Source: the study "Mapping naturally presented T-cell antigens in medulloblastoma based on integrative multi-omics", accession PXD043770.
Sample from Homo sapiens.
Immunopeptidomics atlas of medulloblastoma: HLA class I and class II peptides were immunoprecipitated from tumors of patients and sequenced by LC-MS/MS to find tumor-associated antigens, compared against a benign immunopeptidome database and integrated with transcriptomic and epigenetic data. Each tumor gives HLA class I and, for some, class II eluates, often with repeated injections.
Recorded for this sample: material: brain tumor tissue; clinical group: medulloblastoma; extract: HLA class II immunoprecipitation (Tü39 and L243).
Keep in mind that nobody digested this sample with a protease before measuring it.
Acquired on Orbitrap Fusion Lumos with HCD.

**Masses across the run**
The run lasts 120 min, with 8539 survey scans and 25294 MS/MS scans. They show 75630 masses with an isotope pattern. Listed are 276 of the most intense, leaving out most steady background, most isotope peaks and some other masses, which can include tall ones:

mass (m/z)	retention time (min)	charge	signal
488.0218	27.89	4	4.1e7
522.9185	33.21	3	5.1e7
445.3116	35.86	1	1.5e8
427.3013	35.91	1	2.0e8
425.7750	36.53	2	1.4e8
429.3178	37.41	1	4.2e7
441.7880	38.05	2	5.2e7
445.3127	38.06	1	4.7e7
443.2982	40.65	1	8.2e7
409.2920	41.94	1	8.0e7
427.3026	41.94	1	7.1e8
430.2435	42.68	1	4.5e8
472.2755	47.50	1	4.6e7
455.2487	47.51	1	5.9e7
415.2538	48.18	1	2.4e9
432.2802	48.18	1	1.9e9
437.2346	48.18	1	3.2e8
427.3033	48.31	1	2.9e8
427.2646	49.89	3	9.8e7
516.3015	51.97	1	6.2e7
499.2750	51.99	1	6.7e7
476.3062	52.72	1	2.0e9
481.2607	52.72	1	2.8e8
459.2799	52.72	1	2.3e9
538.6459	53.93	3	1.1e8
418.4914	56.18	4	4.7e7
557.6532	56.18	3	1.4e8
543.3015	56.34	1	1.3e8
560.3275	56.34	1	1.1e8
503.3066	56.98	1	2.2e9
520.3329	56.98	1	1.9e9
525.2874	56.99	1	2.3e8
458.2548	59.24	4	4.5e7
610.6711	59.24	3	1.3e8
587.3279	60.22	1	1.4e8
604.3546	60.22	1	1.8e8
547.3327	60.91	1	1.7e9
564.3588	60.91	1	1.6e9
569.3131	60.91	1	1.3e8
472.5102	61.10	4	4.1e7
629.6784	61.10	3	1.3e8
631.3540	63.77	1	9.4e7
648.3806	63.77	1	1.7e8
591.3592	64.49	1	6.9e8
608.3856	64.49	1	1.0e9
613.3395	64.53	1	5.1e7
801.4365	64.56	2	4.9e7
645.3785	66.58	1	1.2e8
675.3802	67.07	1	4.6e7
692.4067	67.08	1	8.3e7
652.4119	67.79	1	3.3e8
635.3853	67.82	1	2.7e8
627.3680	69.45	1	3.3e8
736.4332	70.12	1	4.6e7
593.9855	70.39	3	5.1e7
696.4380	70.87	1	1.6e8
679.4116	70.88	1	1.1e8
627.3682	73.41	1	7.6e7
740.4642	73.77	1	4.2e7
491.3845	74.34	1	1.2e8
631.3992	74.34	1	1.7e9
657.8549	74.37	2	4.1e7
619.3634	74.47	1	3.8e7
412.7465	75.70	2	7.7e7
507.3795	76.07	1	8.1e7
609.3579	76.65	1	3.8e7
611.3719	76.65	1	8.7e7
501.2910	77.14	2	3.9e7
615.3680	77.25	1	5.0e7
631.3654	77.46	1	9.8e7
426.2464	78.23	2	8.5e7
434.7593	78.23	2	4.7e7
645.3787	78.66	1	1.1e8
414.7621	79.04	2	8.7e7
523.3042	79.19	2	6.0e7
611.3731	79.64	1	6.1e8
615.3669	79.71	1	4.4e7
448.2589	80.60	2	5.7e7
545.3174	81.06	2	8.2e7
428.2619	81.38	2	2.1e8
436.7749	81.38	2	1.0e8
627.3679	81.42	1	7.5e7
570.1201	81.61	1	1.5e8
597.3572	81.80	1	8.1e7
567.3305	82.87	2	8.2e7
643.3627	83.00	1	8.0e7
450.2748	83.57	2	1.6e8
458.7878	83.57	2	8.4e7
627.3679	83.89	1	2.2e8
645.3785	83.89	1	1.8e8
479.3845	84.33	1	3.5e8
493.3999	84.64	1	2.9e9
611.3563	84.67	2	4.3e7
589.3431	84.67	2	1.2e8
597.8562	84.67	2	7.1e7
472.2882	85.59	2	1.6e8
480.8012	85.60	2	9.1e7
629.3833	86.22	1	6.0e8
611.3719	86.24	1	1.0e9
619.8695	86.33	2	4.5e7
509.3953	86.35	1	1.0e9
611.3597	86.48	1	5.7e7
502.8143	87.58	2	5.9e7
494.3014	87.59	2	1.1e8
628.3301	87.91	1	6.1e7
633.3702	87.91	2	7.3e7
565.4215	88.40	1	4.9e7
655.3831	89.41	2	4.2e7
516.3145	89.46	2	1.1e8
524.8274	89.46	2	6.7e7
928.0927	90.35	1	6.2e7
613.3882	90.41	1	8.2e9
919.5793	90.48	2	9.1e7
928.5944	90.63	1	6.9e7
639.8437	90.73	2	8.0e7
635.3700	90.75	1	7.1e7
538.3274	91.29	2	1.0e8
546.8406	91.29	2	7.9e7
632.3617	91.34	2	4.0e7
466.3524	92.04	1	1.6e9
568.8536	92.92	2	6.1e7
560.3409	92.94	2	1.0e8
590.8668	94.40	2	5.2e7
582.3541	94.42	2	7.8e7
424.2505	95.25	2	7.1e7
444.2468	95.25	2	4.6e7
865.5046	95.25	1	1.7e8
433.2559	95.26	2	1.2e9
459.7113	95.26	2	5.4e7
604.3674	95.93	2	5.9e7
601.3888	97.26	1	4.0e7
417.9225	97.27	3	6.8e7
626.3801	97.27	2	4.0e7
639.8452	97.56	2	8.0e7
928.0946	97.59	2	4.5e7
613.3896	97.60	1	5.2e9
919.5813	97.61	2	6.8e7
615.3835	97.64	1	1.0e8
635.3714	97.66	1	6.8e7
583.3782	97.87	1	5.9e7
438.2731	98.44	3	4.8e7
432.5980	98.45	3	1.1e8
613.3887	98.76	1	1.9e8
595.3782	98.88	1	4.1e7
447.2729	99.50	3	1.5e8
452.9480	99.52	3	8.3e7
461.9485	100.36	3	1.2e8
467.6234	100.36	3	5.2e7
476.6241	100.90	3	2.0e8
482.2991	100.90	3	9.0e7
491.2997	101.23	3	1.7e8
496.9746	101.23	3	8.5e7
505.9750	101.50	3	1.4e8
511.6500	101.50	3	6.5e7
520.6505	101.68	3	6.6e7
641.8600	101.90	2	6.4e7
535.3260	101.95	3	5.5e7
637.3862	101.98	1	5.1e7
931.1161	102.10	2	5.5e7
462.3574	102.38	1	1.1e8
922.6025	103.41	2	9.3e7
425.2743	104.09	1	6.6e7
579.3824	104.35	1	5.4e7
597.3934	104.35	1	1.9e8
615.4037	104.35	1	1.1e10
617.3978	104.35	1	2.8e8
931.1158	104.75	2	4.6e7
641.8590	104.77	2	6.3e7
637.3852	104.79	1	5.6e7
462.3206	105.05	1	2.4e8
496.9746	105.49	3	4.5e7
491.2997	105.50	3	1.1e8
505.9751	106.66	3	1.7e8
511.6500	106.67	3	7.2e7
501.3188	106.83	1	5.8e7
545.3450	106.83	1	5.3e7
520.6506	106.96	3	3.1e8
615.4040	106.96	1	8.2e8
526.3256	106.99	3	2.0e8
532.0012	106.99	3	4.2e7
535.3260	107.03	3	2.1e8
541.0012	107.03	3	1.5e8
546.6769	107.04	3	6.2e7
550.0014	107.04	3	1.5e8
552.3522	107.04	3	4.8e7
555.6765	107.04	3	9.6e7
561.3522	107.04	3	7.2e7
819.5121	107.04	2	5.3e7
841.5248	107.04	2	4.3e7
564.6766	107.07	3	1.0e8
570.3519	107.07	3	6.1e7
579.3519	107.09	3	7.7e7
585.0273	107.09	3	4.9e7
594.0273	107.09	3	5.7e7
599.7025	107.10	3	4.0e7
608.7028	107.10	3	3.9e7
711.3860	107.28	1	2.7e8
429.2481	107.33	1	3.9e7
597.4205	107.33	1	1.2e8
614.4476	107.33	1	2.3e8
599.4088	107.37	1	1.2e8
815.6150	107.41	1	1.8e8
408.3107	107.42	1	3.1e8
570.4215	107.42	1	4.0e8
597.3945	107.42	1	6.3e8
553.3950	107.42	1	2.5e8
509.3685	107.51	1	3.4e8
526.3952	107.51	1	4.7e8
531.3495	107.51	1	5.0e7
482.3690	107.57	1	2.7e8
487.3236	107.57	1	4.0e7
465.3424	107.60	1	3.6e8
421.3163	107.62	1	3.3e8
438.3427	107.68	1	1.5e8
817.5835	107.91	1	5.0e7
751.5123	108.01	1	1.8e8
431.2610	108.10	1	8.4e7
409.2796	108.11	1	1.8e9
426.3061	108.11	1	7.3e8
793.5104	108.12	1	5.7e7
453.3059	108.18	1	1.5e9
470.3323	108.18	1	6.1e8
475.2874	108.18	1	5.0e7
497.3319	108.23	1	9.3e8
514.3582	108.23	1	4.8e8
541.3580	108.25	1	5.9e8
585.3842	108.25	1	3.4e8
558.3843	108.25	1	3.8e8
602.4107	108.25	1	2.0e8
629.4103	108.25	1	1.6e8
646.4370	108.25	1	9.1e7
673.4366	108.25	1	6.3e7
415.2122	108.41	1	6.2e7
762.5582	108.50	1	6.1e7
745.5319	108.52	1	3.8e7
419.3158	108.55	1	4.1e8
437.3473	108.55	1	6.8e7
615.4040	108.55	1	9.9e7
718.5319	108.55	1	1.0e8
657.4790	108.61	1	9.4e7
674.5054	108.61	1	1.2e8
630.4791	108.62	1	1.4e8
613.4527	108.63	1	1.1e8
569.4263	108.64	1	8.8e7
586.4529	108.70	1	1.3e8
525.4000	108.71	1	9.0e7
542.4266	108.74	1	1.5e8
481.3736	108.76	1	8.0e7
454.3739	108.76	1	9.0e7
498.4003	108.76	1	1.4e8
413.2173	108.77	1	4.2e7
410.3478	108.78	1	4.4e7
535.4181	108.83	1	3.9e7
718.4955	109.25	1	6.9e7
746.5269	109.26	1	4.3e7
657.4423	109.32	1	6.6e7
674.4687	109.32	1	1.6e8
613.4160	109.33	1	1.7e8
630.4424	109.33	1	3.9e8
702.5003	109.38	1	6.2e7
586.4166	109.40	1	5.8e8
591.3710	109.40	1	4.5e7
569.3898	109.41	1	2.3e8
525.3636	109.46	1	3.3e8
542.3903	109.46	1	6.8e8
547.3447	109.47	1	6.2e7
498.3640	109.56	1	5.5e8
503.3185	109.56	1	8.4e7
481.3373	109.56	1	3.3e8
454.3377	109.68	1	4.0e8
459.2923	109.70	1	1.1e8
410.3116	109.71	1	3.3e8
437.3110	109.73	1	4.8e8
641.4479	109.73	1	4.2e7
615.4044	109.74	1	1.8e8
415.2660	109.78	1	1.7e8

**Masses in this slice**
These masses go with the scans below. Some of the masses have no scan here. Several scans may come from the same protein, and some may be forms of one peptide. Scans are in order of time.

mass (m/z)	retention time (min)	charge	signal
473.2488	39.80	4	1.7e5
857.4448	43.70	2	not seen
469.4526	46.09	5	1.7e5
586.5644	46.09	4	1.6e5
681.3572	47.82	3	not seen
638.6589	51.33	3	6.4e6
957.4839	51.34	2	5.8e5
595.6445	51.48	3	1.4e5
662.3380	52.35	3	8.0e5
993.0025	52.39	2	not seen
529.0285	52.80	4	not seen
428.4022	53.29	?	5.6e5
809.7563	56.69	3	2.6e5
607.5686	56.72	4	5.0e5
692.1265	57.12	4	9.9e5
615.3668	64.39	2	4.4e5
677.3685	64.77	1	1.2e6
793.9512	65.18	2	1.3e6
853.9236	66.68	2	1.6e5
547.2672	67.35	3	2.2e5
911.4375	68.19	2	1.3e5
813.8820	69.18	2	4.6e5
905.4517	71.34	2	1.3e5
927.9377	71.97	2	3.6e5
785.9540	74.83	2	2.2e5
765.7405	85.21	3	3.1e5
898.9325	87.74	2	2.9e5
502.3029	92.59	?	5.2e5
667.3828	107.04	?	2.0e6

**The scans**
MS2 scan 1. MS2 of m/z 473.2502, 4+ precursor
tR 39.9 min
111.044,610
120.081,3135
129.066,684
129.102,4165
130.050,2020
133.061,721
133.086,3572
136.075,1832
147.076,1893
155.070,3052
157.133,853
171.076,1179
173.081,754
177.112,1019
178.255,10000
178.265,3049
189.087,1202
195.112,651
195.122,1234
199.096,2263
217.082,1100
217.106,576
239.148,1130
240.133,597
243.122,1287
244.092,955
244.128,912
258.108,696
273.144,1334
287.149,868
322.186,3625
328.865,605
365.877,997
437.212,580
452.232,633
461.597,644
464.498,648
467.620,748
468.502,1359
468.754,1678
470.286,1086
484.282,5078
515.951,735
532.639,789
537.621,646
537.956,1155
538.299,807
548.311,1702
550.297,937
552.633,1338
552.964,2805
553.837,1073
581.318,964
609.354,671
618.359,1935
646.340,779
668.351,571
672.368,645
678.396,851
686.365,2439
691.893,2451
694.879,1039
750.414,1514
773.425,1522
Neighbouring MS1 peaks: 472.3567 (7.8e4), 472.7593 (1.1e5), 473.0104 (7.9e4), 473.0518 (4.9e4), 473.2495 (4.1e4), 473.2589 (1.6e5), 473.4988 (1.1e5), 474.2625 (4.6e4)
Candidate: TDQYFETKAKKLDFR (near certain, 99%)
Annotated peaks: 322.186: y(2), 437.212: y(3), 550.297: y(4), 678.396: y(5), 553.837: y(9) 2+, 618.359: y(10) 2+, 691.893: y(11) 2+, 461.597: y(11) 3+, 773.425: y(12) 2+, 515.951: y(12) 3+, 217.082: b(2), 609.354: y(10)-H2O 2+, 189.087: a(2), 120.081: immonium F, 136.075: immonium Y

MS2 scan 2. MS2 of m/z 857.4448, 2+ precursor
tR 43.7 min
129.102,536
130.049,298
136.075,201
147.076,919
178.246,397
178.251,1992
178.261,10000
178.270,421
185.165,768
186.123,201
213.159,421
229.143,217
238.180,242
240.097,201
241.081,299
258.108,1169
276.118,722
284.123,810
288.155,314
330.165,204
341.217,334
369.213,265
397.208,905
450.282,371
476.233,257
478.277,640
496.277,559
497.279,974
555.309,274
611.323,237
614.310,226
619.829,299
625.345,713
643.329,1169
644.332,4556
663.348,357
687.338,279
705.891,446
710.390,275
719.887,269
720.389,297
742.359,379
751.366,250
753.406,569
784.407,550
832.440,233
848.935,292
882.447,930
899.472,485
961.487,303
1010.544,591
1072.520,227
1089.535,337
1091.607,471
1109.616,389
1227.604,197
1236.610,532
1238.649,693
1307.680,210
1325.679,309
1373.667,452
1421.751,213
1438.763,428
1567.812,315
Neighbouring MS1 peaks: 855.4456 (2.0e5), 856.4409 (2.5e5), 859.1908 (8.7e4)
Candidate: VIQHFQEKVESLEQ (near certain, 99%)
Annotated peaks: 147.076: y(1), 276.118: y(2), 476.233: y(4), 832.440: y(7), 961.487: y(8), 1089.535: y(9), 1236.610: y(10), 1373.667: y(11), 687.338: y(11) 2+, 751.366: y(12) 2+, 213.159: b(2), 341.217: b(3), 478.277: b(4), 625.345: b(5), 753.406: b(6), 882.447: b(7), 1010.544: b(8), 1109.616: b(9), 555.309: b(9) 2+, 1238.649: b(10), 619.829: b(10) 2+, 1325.679: b(11), 663.348: b(11) 2+, 1438.763: b(12), 719.887: b(12) 2+, 1567.812: b(13), 784.407: b(13) 2+, 130.049: y(1)-NH3, 258.108: y(2)-H2O, 1072.520: y(9)-NH3, 742.359: y(12)-H2O 2+, 1091.607: b(9)-H2O, 1307.680: b(11)-H2O, 1421.751: b(12)-NH3, 185.165: a(2), 450.282: a(4), 848.935: parent-NH3 2+, 330.165: int. ESL, 720.389: b(12) 2+ isotope

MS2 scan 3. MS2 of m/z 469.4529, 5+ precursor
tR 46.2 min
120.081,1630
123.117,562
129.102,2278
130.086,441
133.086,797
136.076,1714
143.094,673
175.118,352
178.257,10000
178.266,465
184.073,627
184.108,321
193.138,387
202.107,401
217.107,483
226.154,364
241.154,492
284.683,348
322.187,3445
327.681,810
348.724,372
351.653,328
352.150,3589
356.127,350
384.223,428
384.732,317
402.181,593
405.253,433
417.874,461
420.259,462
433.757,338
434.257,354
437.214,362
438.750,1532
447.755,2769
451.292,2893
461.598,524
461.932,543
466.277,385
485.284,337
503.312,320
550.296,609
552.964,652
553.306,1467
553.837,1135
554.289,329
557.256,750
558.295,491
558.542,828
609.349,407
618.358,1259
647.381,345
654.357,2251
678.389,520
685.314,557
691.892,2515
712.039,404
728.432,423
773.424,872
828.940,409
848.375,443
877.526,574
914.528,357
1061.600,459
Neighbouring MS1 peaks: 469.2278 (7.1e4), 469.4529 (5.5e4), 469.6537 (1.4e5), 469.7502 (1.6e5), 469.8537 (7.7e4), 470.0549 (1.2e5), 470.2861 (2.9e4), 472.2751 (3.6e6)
Compared with scan 1, the neutral mass is about 453.26 Da heavier. Recurring here: that scan's y(3), y(4), y(5), y(9) 2+, y(10) 2+, y(11) 2+, y(11) 3+ and y(12) 2+.
Candidate: LPKDTDQYFETKAKKLDFR (near certain, 99%)
Annotated peaks: 175.118: y(1), 322.187: y(2), 437.214: y(3), 550.296: y(4), 678.389: y(5), 877.526: y(7), 503.312: y(8) 2+, 553.837: y(9) 2+, 618.358: y(10) 2+, 691.892: y(11) 2+, 461.598: y(11) 3+, 773.424: y(12) 2+, 609.349: y(10)-H2O 2+, 828.940: y(13)-NH3 2+, 557.256: int. PKDTD, 685.314: int. PKDTDQ, 120.081: immonium F, 136.076: immonium Y, 461.932: y(11) 3+ isotope

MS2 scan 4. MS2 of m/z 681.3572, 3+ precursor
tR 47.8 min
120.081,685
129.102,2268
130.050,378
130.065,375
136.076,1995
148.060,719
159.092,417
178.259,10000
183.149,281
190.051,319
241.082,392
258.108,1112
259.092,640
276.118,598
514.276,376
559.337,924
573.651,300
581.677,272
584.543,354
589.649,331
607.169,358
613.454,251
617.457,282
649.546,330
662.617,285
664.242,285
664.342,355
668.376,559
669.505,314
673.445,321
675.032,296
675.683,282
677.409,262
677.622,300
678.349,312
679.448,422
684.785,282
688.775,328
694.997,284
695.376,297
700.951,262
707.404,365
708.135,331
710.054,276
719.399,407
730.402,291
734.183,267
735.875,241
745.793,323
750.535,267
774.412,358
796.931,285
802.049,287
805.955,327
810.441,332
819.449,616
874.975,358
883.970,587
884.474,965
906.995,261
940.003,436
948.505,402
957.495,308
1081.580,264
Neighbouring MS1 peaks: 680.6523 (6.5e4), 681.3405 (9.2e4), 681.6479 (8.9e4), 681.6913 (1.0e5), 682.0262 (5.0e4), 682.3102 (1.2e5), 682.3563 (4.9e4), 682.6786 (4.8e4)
Compared with scan 2, the neutral mass is about 328.17 Da heavier. Shifted by that mass, divided by the ion's charge: that scan's b(6) to 1081.580 (b(9) here), b(9) 2+ to 719.399 (b(12) 2+ here), b(12) 2+ to 883.970 (b(15) 2+ here).
Candidate: KAVIQHFQEKVESLEQE (very likely, 90%)
Annotated peaks: 148.060: y(1), 276.118: y(2), 957.495: y(16) 2+, 677.409: b(6), 1081.580: b(9), 719.399: b(12) 2+, 819.449: b(14) 2+, 883.970: b(15) 2+, 130.050: y(1)-H2O, 258.108: y(2)-H2O, 259.092: y(2)-NH3, 810.441: b(14)-H2O 2+, 874.975: b(15)-H2O 2+, 675.683: parent-NH3 3+, 120.081: immonium F, 884.474: b(15) 2+ isotope

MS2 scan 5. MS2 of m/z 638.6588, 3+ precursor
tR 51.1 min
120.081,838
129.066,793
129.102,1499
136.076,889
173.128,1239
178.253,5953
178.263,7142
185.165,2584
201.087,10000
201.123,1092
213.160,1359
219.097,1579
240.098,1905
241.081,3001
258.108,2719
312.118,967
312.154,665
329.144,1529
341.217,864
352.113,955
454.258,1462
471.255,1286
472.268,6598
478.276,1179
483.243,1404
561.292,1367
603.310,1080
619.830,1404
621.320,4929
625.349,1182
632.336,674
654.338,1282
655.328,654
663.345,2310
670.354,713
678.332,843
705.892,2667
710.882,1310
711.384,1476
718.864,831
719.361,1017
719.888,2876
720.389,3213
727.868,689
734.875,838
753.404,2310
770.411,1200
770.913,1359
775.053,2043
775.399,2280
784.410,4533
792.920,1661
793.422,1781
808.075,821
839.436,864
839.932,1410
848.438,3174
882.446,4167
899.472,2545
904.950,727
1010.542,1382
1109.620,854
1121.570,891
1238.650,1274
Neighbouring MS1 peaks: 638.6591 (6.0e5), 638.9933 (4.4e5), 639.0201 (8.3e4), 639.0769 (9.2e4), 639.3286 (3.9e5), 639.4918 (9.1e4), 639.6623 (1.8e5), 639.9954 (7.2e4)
Relative to scan 2, the neutral mass is about 200.08 Da heavier. The peaks in common include scan 2's b(6), b(7), b(8), b(10), b(10) 2+, b(11) 2+, b(12) 2+ and b(13) 2+.
Candidate: VIQHFQEKVESLEQEA (near certain, 99%)
Annotated peaks: 219.097: y(2), 213.160: b(2), 341.217: b(3), 478.276: b(4), 625.349: b(5), 753.404: b(6), 882.446: b(7), 1010.542: b(8), 1238.650: b(10), 619.830: b(10) 2+, 663.345: b(11) 2+, 719.888: b(12) 2+, 784.410: b(13) 2+, 848.438: b(14) 2+, 201.087: y(2)-H2O, 329.144: y(3)-H2O, 654.338: b(11)-H2O 2+, 710.882: b(12)-H2O 2+, 775.399: b(13)-H2O 2+, 839.436: b(14)-H2O 2+, 839.932: b(14)-NH3 2+, 185.165: a(2), 173.128: int. SL-CO, 201.123: int. SL, 240.098: int. QE-H2O, 258.108: int. QE, 120.081: immonium F, 711.384: b(12)-H2O 2+ isotope, 720.389: b(12) 2+ isotope

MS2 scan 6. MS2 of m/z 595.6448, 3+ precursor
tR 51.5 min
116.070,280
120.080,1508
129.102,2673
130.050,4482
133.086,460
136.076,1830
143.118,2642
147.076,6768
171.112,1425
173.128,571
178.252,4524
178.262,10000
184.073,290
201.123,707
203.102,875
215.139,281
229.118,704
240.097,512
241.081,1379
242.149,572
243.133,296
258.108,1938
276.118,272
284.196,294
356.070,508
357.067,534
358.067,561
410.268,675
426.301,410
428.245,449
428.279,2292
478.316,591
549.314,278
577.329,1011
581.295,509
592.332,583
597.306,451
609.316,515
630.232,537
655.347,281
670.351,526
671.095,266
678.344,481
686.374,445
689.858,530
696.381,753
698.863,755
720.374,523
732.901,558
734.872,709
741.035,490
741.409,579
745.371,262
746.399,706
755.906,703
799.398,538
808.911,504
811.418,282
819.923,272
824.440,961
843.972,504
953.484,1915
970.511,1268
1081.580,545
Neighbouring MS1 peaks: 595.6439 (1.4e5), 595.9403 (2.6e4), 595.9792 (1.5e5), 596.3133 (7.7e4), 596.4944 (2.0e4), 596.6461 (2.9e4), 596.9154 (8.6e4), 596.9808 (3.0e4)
Relative to scan 2, this peptide measures about 71.04 Da heavier. The peaks in common include that scan's y(1) and y(2). Shifted by that mass: that scan's b(2) to 284.196 (b(3) here), b(4) to 549.314 (b(5) here), b(5) to 696.381 (b(6) here), b(6) to 824.440 (b(7) here), b(7) to 953.484 (b(8) here).
Candidate: AVIQHFQEKVESLEQ (near certain, 99%)
Annotated peaks: 147.076: y(1), 276.118: y(2), 171.112: b(2), 284.196: b(3), 549.314: b(5), 696.381: b(6), 824.440: b(7), 953.484: b(8), 1081.580: b(9), 655.347: b(11) 2+, 698.863: b(12) 2+, 819.923: b(14) 2+, 130.050: y(1)-NH3, 258.108: y(2)-H2O, 799.398: y(13)-NH3 2+, 689.858: b(12)-H2O 2+, 746.399: b(13)-H2O 2+, 811.418: b(14)-NH3 2+, 143.118: a(2), 120.080: immonium F

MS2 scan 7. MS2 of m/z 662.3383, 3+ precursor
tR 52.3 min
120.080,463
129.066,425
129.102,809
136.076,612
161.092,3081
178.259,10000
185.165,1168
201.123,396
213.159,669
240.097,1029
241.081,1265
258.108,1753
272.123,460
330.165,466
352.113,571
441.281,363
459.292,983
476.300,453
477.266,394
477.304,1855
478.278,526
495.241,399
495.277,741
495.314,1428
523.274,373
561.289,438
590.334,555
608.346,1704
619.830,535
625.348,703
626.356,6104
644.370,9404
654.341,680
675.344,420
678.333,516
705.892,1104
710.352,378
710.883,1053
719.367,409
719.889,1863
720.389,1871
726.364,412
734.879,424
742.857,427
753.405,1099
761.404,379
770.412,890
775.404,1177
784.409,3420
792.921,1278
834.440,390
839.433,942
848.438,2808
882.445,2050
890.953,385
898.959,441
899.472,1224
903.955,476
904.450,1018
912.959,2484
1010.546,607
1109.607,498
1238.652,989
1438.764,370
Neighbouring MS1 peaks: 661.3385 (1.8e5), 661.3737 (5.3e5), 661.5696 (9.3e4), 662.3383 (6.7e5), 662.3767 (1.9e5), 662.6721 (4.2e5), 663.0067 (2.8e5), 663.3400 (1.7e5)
Compared with scan 5, this peptide measures about 71.04 Da heavier. Recurring here: scan 5's b(6), b(7), b(8), b(10), b(10) 2+, b(12) 2+, b(13) 2+ and b(14) 2+.
Candidate: VIQHFQEKVESLEQEAA (near certain, 99%)
Annotated peaks: 161.092: y(2), 213.159: b(2), 478.278: b(4), 625.348: b(5), 753.405: b(6), 882.445: b(7), 1010.546: b(8), 1109.607: b(9), 1238.652: b(10), 619.830: b(10) 2+, 1438.764: b(12), 719.889: b(12) 2+, 784.409: b(13) 2+, 848.438: b(14) 2+, 912.959: b(15) 2+, 272.123: y(3)-H2O, 654.341: b(11)-H2O 2+, 710.883: b(12)-H2O 2+, 775.404: b(13)-H2O 2+, 839.433: b(14)-H2O 2+, 903.955: b(15)-H2O 2+, 904.450: b(15)-NH3 2+, 185.165: a(2), 330.165: int. ESL, 120.080: immonium F, 720.389: b(12) 2+ isotope

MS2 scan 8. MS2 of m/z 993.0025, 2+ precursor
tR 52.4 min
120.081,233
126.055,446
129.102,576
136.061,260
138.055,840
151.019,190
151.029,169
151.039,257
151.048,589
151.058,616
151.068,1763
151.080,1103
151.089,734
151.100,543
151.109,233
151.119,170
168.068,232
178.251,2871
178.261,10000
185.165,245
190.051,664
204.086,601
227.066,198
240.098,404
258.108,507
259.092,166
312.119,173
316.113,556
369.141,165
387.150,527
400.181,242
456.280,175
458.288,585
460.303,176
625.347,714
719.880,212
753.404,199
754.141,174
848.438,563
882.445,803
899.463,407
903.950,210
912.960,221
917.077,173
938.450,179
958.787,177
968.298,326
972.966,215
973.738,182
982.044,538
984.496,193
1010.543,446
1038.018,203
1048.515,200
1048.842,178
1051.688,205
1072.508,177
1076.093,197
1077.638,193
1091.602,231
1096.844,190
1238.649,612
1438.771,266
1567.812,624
Same neutral mass as scan 7, in a different charge state and at about the same time. The peaks in common include that scan's b(6), b(7), b(8), b(10), b(12), b(12) 2+, b(14) 2+ and b(15) 2+.
Candidate: VIQHFQEKVESLEQEAA (near certain, 99%)
Annotated peaks: 625.347: b(5), 753.404: b(6), 882.445: b(7), 1010.543: b(8), 1238.649: b(10), 1438.771: b(12), 719.880: b(12) 2+, 1567.812: b(13), 848.438: b(14) 2+, 912.960: b(15) 2+, 400.181: y(4)-H2O, 1091.602: b(9)-H2O, 903.950: b(15)-H2O 2+, 185.165: a(2), 984.496: parent-NH3 2+, 120.081: immonium F

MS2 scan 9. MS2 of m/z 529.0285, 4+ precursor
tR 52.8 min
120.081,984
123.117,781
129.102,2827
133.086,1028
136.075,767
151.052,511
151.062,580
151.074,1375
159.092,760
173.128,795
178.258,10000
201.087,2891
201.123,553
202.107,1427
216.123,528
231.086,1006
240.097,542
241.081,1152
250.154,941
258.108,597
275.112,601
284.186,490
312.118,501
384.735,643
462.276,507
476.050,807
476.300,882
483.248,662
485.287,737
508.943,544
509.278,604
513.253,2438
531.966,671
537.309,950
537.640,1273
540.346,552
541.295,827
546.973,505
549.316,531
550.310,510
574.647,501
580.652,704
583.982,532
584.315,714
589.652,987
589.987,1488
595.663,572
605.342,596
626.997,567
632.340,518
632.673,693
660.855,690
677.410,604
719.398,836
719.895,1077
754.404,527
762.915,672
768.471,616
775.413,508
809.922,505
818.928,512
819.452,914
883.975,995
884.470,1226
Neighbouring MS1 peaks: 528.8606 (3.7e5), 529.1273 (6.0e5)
Compared with scan 4, this peptide measures about 71.04 Da heavier. The peaks in common include that scan's b(6), b(12) 2+, b(14) 2+ and b(15) 2+.
Candidate: KAVIQHFQEKVESLEQEA (near certain, 99%)
Annotated peaks: 540.346: b(5), 677.410: b(6), 541.295: b(9) 2+, 605.342: b(10) 2+, 719.398: b(12) 2+, 762.915: b(13) 2+, 508.943: b(13) 3+, 819.452: b(14) 2+, 883.975: b(15) 2+, 589.652: b(15) 3+, 632.340: b(16) 3+, 201.087: y(2)-H2O, 754.404: b(13)-NH3 2+, 120.081: immonium F, 509.278: b(13) 3+ isotope, 589.987: b(15) 3+ isotope, 632.673: b(16) 3+ isotope, 719.895: b(12) 2+ isotope, 884.470: b(15) 2+ isotope

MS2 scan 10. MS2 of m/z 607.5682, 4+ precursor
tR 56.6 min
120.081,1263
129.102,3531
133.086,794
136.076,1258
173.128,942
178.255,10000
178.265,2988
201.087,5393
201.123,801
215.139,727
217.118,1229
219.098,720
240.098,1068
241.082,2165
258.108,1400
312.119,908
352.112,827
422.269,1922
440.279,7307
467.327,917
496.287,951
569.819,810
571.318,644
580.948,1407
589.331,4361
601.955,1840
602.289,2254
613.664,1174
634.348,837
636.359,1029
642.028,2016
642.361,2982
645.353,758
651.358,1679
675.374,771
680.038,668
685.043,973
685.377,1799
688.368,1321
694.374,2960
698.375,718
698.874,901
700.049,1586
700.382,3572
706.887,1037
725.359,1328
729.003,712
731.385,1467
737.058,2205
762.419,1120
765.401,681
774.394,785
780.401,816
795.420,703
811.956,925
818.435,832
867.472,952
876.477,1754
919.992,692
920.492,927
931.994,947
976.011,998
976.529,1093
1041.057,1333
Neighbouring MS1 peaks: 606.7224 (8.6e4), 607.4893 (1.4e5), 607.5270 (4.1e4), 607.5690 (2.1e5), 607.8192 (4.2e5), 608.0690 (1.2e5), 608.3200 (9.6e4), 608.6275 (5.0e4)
Against scan 9, the neutral mass is about 314.16 Da heavier. Shifted by that mass, divided by the ion's charge: scan 9's b(9) 2+ to 698.375 (b(12) 2+ here), b(10) 2+ to 762.419 (b(13) 2+ here), b(12) 2+ to 876.477 (b(15) 2+ here), b(13) 2+ to 919.992 (b(16) 2+ here), b(13) 3+ to 613.664 (b(16) 3+ here).
Candidate: ADKKAVIQHFQEKVESLEQEA (near certain, 99%)
Annotated peaks: 219.098: y(2), 496.287: b(9) 2+, 569.819: b(10) 2+, 698.375: b(12) 2+, 762.419: b(13) 2+, 811.956: b(14) 2+, 876.477: b(15) 2+, 919.992: b(16) 2+, 613.664: b(16) 3+, 976.529: b(17) 2+, 651.358: b(17) 3+, 1041.057: b(18) 2+, 694.374: b(18) 3+, 737.058: b(19) 3+, 201.087: y(2)-H2O, 867.472: b(15)-H2O 2+, 120.081: immonium F, 698.874: b(12) 2+ isotope, 920.492: b(16) 2+ isotope

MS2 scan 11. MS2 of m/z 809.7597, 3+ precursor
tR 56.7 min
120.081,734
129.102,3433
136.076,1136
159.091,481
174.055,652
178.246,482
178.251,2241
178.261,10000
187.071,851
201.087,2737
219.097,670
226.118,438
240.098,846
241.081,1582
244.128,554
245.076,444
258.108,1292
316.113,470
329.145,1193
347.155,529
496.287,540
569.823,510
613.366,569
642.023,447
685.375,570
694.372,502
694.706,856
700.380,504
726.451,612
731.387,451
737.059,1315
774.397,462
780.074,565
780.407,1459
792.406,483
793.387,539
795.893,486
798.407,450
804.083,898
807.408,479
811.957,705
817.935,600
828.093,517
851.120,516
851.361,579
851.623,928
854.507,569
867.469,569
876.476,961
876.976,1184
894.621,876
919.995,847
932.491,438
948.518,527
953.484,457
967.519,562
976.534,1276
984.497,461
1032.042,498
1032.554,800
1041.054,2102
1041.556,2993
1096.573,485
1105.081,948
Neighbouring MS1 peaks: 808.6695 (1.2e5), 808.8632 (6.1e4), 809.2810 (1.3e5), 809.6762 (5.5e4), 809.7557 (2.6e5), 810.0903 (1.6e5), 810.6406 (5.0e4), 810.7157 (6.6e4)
The same neutral mass as scan 10, in a different charge state and at about the same time. Recurring here: that scan's b(9) 2+, b(10) 2+, b(14) 2+, b(15) 2+, b(16) 2+, b(17) 2+, b(18) 2+ and y(2).
Candidate: ADKKAVIQHFQEKVESLEQEA (near certain, 99%)
Annotated peaks: 219.097: y(2), 347.155: y(3), 187.071: b(2), 613.366: b(6), 726.451: b(7), 854.507: b(8), 496.287: b(9) 2+, 569.823: b(10) 2+, 811.957: b(14) 2+, 876.476: b(15) 2+, 919.995: b(16) 2+, 976.534: b(17) 2+, 1041.054: b(18) 2+, 1105.081: b(19) 2+, 201.087: y(2)-H2O, 329.145: y(3)-H2O, 984.497: y(17)-NH3 2+, 867.469: b(15)-H2O 2+, 967.519: b(17)-H2O 2+, 1032.042: b(18)-H2O 2+, 1096.573: b(19)-NH3 2+, 804.083: parent-NH3 3+, 120.081: immonium F, 876.976: b(15) 2+ isotope, 1041.556: b(18) 2+ isotope

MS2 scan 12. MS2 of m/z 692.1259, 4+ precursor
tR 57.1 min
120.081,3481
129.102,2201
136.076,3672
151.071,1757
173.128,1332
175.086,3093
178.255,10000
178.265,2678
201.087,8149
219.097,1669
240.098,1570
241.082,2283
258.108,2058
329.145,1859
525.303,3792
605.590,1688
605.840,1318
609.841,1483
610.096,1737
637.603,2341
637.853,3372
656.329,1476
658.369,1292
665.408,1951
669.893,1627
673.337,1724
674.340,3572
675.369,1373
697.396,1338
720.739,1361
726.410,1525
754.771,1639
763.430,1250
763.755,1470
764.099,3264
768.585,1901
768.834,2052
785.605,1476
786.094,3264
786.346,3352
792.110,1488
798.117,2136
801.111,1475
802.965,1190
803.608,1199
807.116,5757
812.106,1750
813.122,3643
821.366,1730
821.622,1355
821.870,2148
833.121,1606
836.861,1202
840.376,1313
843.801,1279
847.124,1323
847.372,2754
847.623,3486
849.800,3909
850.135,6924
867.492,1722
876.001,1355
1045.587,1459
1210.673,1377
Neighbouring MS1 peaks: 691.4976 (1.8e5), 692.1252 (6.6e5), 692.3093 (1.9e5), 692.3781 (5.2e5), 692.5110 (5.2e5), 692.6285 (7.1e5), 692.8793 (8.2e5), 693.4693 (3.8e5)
Against scan 11, the neutral mass is about 338.22 Da heavier. The peaks in common include scan 11's y(2). Shifted by that mass, divided by the ion's charge: that scan's b(9) 2+ to 665.408 (b(12) 2+ here), b(15) 2+ to 1045.587 (b(18) 2+ here).
Candidate: LPKADKKAVIQHFQEKVESLEQEA (very likely, 90%)
Annotated peaks: 219.097: y(2), 525.303: b(5), 665.408: b(12) 2+, 802.965: b(14) 2+, 867.492: b(15) 2+, 1045.587: b(18) 2+, 697.396: b(18) 3+, 726.410: b(19) 3+, 764.099: b(20) 3+, 807.116: b(21) 3+, 849.800: b(22) 3+, 201.087: y(2)-H2O, 329.145: y(3)-H2O, 120.081: immonium F, 850.135: b(22) 3+ isotope

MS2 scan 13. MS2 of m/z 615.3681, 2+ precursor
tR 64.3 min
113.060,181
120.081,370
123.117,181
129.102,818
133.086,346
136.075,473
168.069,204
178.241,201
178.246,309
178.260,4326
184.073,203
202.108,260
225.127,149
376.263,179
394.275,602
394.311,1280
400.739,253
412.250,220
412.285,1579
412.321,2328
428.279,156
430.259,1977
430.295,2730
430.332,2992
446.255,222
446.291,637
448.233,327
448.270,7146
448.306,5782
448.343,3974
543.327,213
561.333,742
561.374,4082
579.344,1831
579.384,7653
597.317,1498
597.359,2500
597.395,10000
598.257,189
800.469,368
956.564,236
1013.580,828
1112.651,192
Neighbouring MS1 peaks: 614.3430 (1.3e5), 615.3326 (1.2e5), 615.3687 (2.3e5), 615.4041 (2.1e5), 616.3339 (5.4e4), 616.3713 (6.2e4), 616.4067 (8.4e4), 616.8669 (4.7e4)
Candidate: KGAIIGLM[+15.9949]VGGVV (very likely, 90%)
Annotated peaks: 800.469: b(8), 400.739: b(8) 2+, 956.564: b(10), 1013.580: b(11), 1112.651: b(12)

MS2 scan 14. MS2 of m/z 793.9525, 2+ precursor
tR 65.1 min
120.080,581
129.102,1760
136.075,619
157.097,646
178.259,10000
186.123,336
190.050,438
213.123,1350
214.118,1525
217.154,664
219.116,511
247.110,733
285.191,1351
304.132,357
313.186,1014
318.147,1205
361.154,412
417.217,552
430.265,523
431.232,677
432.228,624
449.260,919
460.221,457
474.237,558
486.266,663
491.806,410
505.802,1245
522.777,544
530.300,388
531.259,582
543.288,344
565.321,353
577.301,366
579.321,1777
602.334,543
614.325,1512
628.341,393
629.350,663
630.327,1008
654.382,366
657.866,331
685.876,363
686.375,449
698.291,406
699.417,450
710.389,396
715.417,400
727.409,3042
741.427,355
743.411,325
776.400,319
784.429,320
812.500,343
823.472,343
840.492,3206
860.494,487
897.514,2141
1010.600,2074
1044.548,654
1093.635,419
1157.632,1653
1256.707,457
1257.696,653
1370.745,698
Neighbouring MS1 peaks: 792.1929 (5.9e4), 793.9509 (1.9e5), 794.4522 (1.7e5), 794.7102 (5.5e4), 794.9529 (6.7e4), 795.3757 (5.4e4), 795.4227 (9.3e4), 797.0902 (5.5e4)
Compared with scan 13, the neutral mass is about 357.17 Da heavier. Moved by the same mass, divided by the ion's charge: that scan's b(8) to 1157.632 (b(12) here), b(8) 2+ to 579.321 (b(12) 2+ here), b(11) to 1370.745 (b(15) here).
Candidate: VGSNKGAIIGLM[+15.9949]VGGVV (near certain, 99%)
Annotated peaks: 217.154: y(2), 430.265: y(5), 577.301: y(6), 860.494: y(9), 157.097: b(2), 486.266: b(5), 543.288: b(6), 614.325: b(7), 727.409: b(8), 840.492: b(9), 897.514: b(10), 449.260: b(10) 2+, 1010.600: b(11), 505.802: b(11) 2+, 1157.632: b(12), 579.321: b(12) 2+, 1256.707: b(13), 1370.745: b(15), 685.876: b(15) 2+, 313.186: y(4)-H2O, 710.389: b(8)-NH3, 823.472: b(9)-NH3, 1093.635: b(12)-CH4SO, 129.102: a(2), 699.417: a(8), 812.500: a(9), 186.123: int. KG, 214.118: int. VGG, 219.116: int. M[+15.9949]V-CO, 247.110: int. M[+15.9949]V, 304.132: int. M[+15.9949]VG, 318.147: int. GLM[+15.9949], 361.154: int. M[+15.9949]VGG, 417.217: int. GLM[+15.9949]V, 431.232: int. IGLM[+15.9949], 686.375: b(15) 2+ isotope

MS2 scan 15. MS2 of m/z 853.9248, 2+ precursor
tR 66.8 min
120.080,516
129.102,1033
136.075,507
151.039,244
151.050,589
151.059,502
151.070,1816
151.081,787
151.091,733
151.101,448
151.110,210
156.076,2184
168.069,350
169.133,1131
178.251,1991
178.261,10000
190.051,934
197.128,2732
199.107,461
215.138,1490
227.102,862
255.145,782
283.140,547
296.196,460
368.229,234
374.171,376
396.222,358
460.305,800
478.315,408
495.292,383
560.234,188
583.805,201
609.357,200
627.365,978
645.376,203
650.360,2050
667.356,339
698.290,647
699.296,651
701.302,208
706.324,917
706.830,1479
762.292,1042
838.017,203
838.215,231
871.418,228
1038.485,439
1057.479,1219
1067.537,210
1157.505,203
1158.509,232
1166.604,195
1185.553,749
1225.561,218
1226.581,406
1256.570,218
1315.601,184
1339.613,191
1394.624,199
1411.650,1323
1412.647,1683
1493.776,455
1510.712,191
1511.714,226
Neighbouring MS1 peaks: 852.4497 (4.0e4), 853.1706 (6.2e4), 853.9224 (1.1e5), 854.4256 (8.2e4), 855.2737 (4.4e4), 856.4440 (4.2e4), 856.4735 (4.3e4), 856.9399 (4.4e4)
Candidate: VPVPEFADSDPANIVH (near certain, 99%)
Annotated peaks: 156.076: y(1), 255.145: y(2), 368.229: y(3), 650.360: y(6), 1038.485: y(10), 1185.553: y(11), 1411.650: y(13), 706.324: y(13) 2+, 1510.712: y(14), 197.128: b(2), 296.196: b(3), 1057.479: b(10), 1225.561: b(12), 1339.613: b(13), 1394.624: y(13)-NH3, 169.133: a(2), 283.140: int. PAN, 374.171: int. PEF, 396.222: int. PANI, 495.292: int. PANIV, 560.234: int. PEFAD, 120.080: immonium F, 706.830: y(13) 2+ isotope, 1412.647: y(13) isotope, 1511.714: y(14) isotope

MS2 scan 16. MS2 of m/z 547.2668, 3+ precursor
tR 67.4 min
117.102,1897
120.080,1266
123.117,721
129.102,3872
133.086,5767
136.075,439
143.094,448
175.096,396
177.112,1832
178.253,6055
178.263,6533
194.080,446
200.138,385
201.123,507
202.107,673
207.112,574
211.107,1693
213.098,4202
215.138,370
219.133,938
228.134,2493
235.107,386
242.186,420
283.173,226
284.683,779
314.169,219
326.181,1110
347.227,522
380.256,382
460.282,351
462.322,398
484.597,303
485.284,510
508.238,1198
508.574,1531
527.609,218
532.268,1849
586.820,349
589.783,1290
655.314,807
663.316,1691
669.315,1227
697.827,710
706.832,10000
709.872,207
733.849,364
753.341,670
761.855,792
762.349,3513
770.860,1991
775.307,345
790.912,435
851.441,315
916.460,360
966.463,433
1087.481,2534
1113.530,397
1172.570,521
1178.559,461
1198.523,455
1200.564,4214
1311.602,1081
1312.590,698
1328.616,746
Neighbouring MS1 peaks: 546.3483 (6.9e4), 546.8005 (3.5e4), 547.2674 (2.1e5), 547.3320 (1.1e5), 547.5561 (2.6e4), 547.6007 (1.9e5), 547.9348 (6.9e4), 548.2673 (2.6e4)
Candidate: VQSFDFSRAFELHG (near certain, 99%)
Annotated peaks: 213.098: y(2), 326.181: y(3), 916.460: y(8), 532.268: y(9) 2+, 1178.559: y(10), 589.783: y(10) 2+, 663.316: y(11) 2+, 706.832: y(12) 2+, 770.860: y(13) 2+, 228.134: b(2), 655.314: y(6)-H2O, 697.827: y(12)-H2O 2+, 761.855: y(13)-H2O 2+, 762.349: y(13)-NH3 2+, 211.107: b(2)-NH3, 200.138: a(2), 120.080: immonium F

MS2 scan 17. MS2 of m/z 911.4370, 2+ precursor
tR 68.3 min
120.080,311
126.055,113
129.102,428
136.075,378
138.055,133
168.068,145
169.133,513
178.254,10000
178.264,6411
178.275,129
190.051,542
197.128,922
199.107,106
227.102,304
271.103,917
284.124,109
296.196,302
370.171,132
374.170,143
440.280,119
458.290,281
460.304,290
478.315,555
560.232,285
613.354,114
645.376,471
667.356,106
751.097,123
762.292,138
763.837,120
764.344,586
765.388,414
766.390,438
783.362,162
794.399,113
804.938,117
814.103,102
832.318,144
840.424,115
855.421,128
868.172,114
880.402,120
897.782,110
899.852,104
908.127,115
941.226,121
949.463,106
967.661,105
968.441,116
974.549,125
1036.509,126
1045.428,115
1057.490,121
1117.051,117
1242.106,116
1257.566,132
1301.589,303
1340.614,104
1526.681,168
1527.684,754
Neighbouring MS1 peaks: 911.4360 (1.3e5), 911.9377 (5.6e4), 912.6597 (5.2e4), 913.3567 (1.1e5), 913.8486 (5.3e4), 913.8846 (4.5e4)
Relative to scan 15, this peptide measures about 115.02 Da heavier. Recurring here: that scan's b(2), b(3) and b(10). Shifted by that mass, divided by the ion's charge: scan 15's y(1) to 271.103 (y(2) here), y(2) to 370.171 (y(3) here), y(6) to 765.388 (y(7) here), y(13) to 1526.681 (y(14) here), y(13) 2+ to 763.837 (y(14) 2+ here).
Candidate: VPVPEFADSDPANIVHD (very likely, 90%)
Annotated peaks: 271.103: y(2), 370.171: y(3), 765.388: y(7), 880.402: y(8), 1526.681: y(14), 763.837: y(14) 2+, 197.128: b(2), 296.196: b(3), 855.421: b(8), 1057.490: b(10), 169.133: a(2), 120.080: immonium F

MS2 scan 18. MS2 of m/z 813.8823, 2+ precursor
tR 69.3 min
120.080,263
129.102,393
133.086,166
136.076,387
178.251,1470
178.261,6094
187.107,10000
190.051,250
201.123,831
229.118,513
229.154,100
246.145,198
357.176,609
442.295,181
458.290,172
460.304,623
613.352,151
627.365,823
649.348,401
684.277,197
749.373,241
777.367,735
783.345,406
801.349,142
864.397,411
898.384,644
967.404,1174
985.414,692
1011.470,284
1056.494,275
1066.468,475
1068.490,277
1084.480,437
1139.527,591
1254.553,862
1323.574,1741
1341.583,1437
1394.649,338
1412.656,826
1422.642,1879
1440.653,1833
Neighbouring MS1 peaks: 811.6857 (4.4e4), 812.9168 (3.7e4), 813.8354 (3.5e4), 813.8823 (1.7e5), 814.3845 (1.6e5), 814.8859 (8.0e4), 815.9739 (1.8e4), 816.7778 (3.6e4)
Candidate: DLQPWHSFGADSVPA (near certain, 99%)
Annotated peaks: 187.107: y(2), 229.118: b(2), 357.176: b(3), 777.367: b(6), 864.397: b(7), 1011.470: b(8), 1068.490: b(9), 1139.527: b(10), 1254.553: b(11), 1341.583: b(12), 1440.653: b(13), 1323.574: b(12)-H2O, 1422.642: b(13)-H2O, 201.123: a(2), 749.373: a(6), 1412.656: a(13), 120.080: immonium F

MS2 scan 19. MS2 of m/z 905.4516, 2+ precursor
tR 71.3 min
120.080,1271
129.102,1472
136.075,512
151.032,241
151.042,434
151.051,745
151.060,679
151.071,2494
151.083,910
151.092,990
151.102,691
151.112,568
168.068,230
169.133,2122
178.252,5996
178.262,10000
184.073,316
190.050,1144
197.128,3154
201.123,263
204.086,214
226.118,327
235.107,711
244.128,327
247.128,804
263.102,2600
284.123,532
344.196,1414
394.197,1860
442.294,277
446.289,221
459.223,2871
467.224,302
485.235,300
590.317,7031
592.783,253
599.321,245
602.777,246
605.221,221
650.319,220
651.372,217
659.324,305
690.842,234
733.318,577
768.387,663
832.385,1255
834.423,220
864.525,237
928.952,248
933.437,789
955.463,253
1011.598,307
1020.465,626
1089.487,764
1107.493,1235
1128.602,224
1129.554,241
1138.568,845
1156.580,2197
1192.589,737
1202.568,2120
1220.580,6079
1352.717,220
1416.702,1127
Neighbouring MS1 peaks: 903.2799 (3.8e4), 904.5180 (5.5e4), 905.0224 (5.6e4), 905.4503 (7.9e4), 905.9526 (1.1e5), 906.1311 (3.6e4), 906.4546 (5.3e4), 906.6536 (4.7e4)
Candidate: GPESSM[+15.9949]KVTSSIPVFDL (near certain, 99%)
Annotated peaks: 247.128: y(2), 394.197: y(3), 590.317: y(5), 1352.717: y(12), 284.123: b(3), 605.221: b(6), 733.318: b(7), 832.385: b(8), 933.437: b(9), 467.224: b(9) 2+, 1020.465: b(10), 1107.493: b(11), 1220.580: b(12), 659.324: b(13) 2+, 1416.702: b(14), 768.387: b(8)-CH4SO, 1089.487: b(11)-H2O, 1156.580: b(12)-CH4SO, 1202.568: b(12)-H2O, 650.319: b(13)-H2O 2+, 1192.589: a(12), 344.196: int. PVF, 459.223: int. PVFD, 120.080: immonium F

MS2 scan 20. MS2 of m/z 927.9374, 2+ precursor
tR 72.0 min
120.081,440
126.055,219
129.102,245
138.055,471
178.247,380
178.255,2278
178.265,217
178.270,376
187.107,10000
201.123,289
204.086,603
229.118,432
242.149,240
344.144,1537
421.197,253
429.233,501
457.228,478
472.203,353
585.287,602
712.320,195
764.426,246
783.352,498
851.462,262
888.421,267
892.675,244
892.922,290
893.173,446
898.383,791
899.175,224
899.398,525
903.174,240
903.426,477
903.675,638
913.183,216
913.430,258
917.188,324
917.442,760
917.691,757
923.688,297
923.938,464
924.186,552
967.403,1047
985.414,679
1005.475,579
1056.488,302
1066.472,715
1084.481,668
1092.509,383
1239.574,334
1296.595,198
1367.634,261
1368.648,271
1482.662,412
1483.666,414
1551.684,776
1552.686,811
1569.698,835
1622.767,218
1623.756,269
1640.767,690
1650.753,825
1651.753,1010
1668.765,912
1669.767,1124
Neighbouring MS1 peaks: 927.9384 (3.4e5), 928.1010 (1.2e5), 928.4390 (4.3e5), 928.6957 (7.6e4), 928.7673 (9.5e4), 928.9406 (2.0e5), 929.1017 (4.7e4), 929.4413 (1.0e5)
Relative to scan 18, the neutral mass is about 228.11 Da heavier. The peaks in common include that scan's y(2). Shifted by that mass: scan 18's b(2) to 457.228 (b(4) here), b(3) to 585.287 (b(5) here), b(6) to 1005.475 (b(8) here), b(7) to 1092.509 (b(9) here), b(8) to 1239.574 (b(10) here).
Candidate: LDDLQPWHSFGADSVPA (near certain, 99%)
Annotated peaks: 187.107: y(2), 229.118: b(2), 344.144: b(3), 457.228: b(4), 585.287: b(5), 1005.475: b(8), 1092.509: b(9), 1239.574: b(10), 1296.595: b(11), 1367.634: b(12), 1482.662: b(13), 1569.698: b(14), 1668.765: b(15), 1551.684: b(14)-H2O, 1650.753: b(15)-H2O, 201.123: a(2), 429.233: a(4), 1640.767: a(15), 242.149: int. LQ, 421.197: int. PWH, 472.203: int. DDLQ, 712.320: int. PWHSFG, 120.081: immonium F, 1368.648: b(12) isotope, 1483.666: b(13) isotope, 1552.686: b(14)-H2O isotope, 1651.753: b(15)-H2O isotope, 1669.767: b(15) isotope

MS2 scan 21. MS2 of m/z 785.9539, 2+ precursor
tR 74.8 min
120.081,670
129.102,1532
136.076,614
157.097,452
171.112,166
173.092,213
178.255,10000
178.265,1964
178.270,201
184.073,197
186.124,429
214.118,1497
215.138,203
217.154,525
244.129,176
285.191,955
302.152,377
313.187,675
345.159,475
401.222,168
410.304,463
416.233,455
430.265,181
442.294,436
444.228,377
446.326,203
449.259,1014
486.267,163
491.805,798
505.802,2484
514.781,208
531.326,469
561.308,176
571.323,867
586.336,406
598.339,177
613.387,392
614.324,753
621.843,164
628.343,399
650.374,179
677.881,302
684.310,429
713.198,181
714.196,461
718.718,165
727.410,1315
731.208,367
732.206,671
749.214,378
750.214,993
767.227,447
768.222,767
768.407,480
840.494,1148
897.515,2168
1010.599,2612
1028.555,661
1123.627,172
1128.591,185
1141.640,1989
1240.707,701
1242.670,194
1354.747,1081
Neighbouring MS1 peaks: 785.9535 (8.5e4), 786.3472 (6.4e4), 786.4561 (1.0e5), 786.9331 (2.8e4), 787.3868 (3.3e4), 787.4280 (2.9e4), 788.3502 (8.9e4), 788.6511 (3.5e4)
Relative to scan 14, this peptide measures about 16.00 Da lighter. Recurring here: scan 14's b(8), b(9), b(10), b(10) 2+, b(11), b(11) 2+, y(2) and y(5). Shifted by that mass, divided by the ion's charge: scan 14's b(12) to 1141.640, b(12) 2+ to 571.323, b(13) to 1240.707, b(15) to 1354.747, b(15) 2+ to 677.881.
Candidate: VGSNKGAIIGLMVGGVV (near certain, 99%)
Annotated peaks: 217.154: y(2), 430.265: y(5), 561.308: y(6), 157.097: b(2), 244.129: b(3), 486.267: b(5), 614.324: b(7), 727.410: b(8), 840.494: b(9), 897.515: b(10), 449.259: b(10) 2+, 1010.599: b(11), 505.802: b(11) 2+, 1141.640: b(12), 571.323: b(12) 2+, 1240.707: b(13), 1354.747: b(15), 677.881: b(15) 2+, 313.187: y(4)-H2O, 1123.627: b(12)-H2O, 129.102: a(2), 214.118: int. VGG, 302.152: int. GLM, 345.159: int. MVGG, 401.222: int. GLMV

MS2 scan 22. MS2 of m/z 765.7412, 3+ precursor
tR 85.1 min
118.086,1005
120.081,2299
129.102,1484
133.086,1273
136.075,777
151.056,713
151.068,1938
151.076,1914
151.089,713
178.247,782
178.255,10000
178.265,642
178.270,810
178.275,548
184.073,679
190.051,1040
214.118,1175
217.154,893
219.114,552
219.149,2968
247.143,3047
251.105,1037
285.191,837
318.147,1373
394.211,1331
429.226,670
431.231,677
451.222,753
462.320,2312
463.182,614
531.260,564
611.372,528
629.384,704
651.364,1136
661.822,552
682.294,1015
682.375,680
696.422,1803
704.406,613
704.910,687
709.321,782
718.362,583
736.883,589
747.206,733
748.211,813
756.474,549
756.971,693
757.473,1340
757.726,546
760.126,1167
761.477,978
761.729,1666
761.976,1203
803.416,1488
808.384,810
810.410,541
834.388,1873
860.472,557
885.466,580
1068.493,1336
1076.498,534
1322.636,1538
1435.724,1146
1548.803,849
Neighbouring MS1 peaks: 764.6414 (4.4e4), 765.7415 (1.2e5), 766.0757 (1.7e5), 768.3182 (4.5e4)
Against scan 14, the neutral mass is about 708.31 Da heavier. Recurring here: scan 14's y(2). Moved by the same mass, divided by the ion's charge: scan 14's b(7) to 1322.636 (b(13) here), b(8) to 1435.724 (b(14) here), b(9) to 1548.803 (b(15) here), b(10) 2+ to 803.416 (b(16) 2+ here).
Candidate: VFFAEDVGSNKGAIIGLM[+15.9949]VGGVV (very likely, 90%)
Annotated peaks: 118.086: y(1), 217.154: y(2), 247.143: b(2), 394.211: b(3), 709.321: b(6), 808.384: b(7), 1322.636: b(13), 661.822: b(13) 2+, 1435.724: b(14), 718.362: b(14) 2+, 1548.803: b(15), 803.416: b(16) 2+, 219.149: a(2), 214.118: int. VGG, 318.147: int. GLM[+15.9949], 431.231: int. IGLM[+15.9949], 463.182: int. FAED, 120.081: immonium F

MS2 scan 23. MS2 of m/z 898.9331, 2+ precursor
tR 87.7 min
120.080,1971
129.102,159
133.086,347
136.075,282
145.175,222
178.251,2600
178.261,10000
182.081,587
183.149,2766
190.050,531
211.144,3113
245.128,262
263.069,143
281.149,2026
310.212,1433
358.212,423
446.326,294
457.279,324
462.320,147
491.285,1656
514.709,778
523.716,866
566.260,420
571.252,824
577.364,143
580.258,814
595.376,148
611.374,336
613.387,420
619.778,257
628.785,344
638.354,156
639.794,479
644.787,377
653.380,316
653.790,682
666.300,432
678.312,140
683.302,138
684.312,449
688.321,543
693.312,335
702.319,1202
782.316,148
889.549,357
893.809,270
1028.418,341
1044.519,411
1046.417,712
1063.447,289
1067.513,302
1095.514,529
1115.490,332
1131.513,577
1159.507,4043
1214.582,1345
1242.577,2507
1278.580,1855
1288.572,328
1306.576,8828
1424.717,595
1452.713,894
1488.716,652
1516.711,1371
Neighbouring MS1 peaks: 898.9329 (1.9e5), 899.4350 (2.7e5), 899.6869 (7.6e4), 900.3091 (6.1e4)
Candidate: M[+15.9949]DSEFRYTLFPIVY (near certain, 99%)
Annotated peaks: 182.081: y(1), 281.149: y(2), 491.285: y(4), 638.354: y(5), 263.069: b(2), 782.316: b(6), 1046.417: b(8), 523.716: b(8) 2+, 1159.507: b(9), 580.258: b(9) 2+, 1306.576: b(10), 653.790: b(10) 2+, 702.319: b(11) 2+, 1516.711: b(12), 1028.418: b(8)-H2O, 514.709: b(8)-H2O 2+, 1095.514: b(9)-CH4SO, 571.252: b(9)-H2O 2+, 1242.577: b(10)-CH4SO, 1288.572: b(10)-H2O, 644.787: b(10)-H2O 2+, 693.312: b(11)-H2O 2+, 1452.713: b(12)-CH4SO, 1131.513: a(9), 1278.580: a(10), 1488.716: a(12), 183.149: int. PI-CO, 211.144: int. PI, 245.128: int. FP, 310.212: int. PIV, 358.212: int. LFP, 457.279: int. FPIV, 120.080: immonium F, 136.075: immonium Y

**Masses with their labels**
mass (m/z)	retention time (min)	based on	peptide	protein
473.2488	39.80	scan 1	TDQYFETKAKKLDFR	CRYBG3
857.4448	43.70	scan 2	VIQHFQEKVESLEQ	APP
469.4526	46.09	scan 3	LPKDTDQYFETKAKKLDFR	CRYBG3
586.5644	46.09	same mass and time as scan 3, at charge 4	LPKDTDQYFETKAKKLDFR	CRYBG3
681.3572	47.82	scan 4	KAVIQHFQEKVESLEQE	APP
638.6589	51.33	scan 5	VIQHFQEKVESLEQEA	APP
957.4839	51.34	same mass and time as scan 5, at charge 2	VIQHFQEKVESLEQEA	APP
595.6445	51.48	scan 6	AVIQHFQEKVESLEQ	APP
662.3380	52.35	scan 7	VIQHFQEKVESLEQEAA	APP
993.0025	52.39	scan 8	VIQHFQEKVESLEQEAA	APP
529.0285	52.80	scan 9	KAVIQHFQEKVESLEQEA	APP
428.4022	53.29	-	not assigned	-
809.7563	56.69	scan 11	ADKKAVIQHFQEKVESLEQEA	APP
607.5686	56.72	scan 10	ADKKAVIQHFQEKVESLEQEA	APP
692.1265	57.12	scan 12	LPKADKKAVIQHFQEKVESLEQEA	APP
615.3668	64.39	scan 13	KGAIIGLM[+15.9949]VGGVV	APP
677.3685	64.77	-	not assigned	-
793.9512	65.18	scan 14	VGSNKGAIIGLM[+15.9949]VGGVV	APP
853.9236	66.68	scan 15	VPVPEFADSDPANIVH	ITM2B
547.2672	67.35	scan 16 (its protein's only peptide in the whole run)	VQSFDFSRAFELHG	LAMA1 (rests on one peptide)
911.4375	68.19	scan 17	VPVPEFADSDPANIVHD	ITM2B
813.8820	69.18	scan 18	DLQPWHSFGADSVPA	APP
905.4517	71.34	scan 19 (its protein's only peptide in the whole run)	GPESSM[+15.9949]KVTSSIPVFDL	POGZ (rests on one peptide)
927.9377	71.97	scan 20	LDDLQPWHSFGADSVPA	APP
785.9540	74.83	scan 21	VGSNKGAIIGLMVGGVV	APP
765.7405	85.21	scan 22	VFFAEDVGSNKGAIIGLM[+15.9949]VGGVV	APP
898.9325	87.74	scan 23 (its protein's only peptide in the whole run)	M[+15.9949]DSEFRYTLFPIVY	PTAFR (rests on one peptide)
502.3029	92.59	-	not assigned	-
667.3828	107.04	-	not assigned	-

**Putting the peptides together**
- Scans 1 and 3: 2 peptides of Very large A-kinase anchor protein (CRYBG3, Q68DQ2). These scans cover residues 555-573 of its 2970 residues.
- Scans 2, 4, 5, 6, 7, 8, 9, 10, 11, 12, 13, 14, 18, 20, 21 and 22: 13 peptides of Amyloid-beta precursor protein (APP, P05067). These scans cover residues 423-447, 615-631 and 689-711 of its 770 residues.
- Scans 15 and 17: 2 peptides of Integral membrane protein 2B (ITM2B, Q9Y287). These scans cover residues 132-148 of its 266 residues.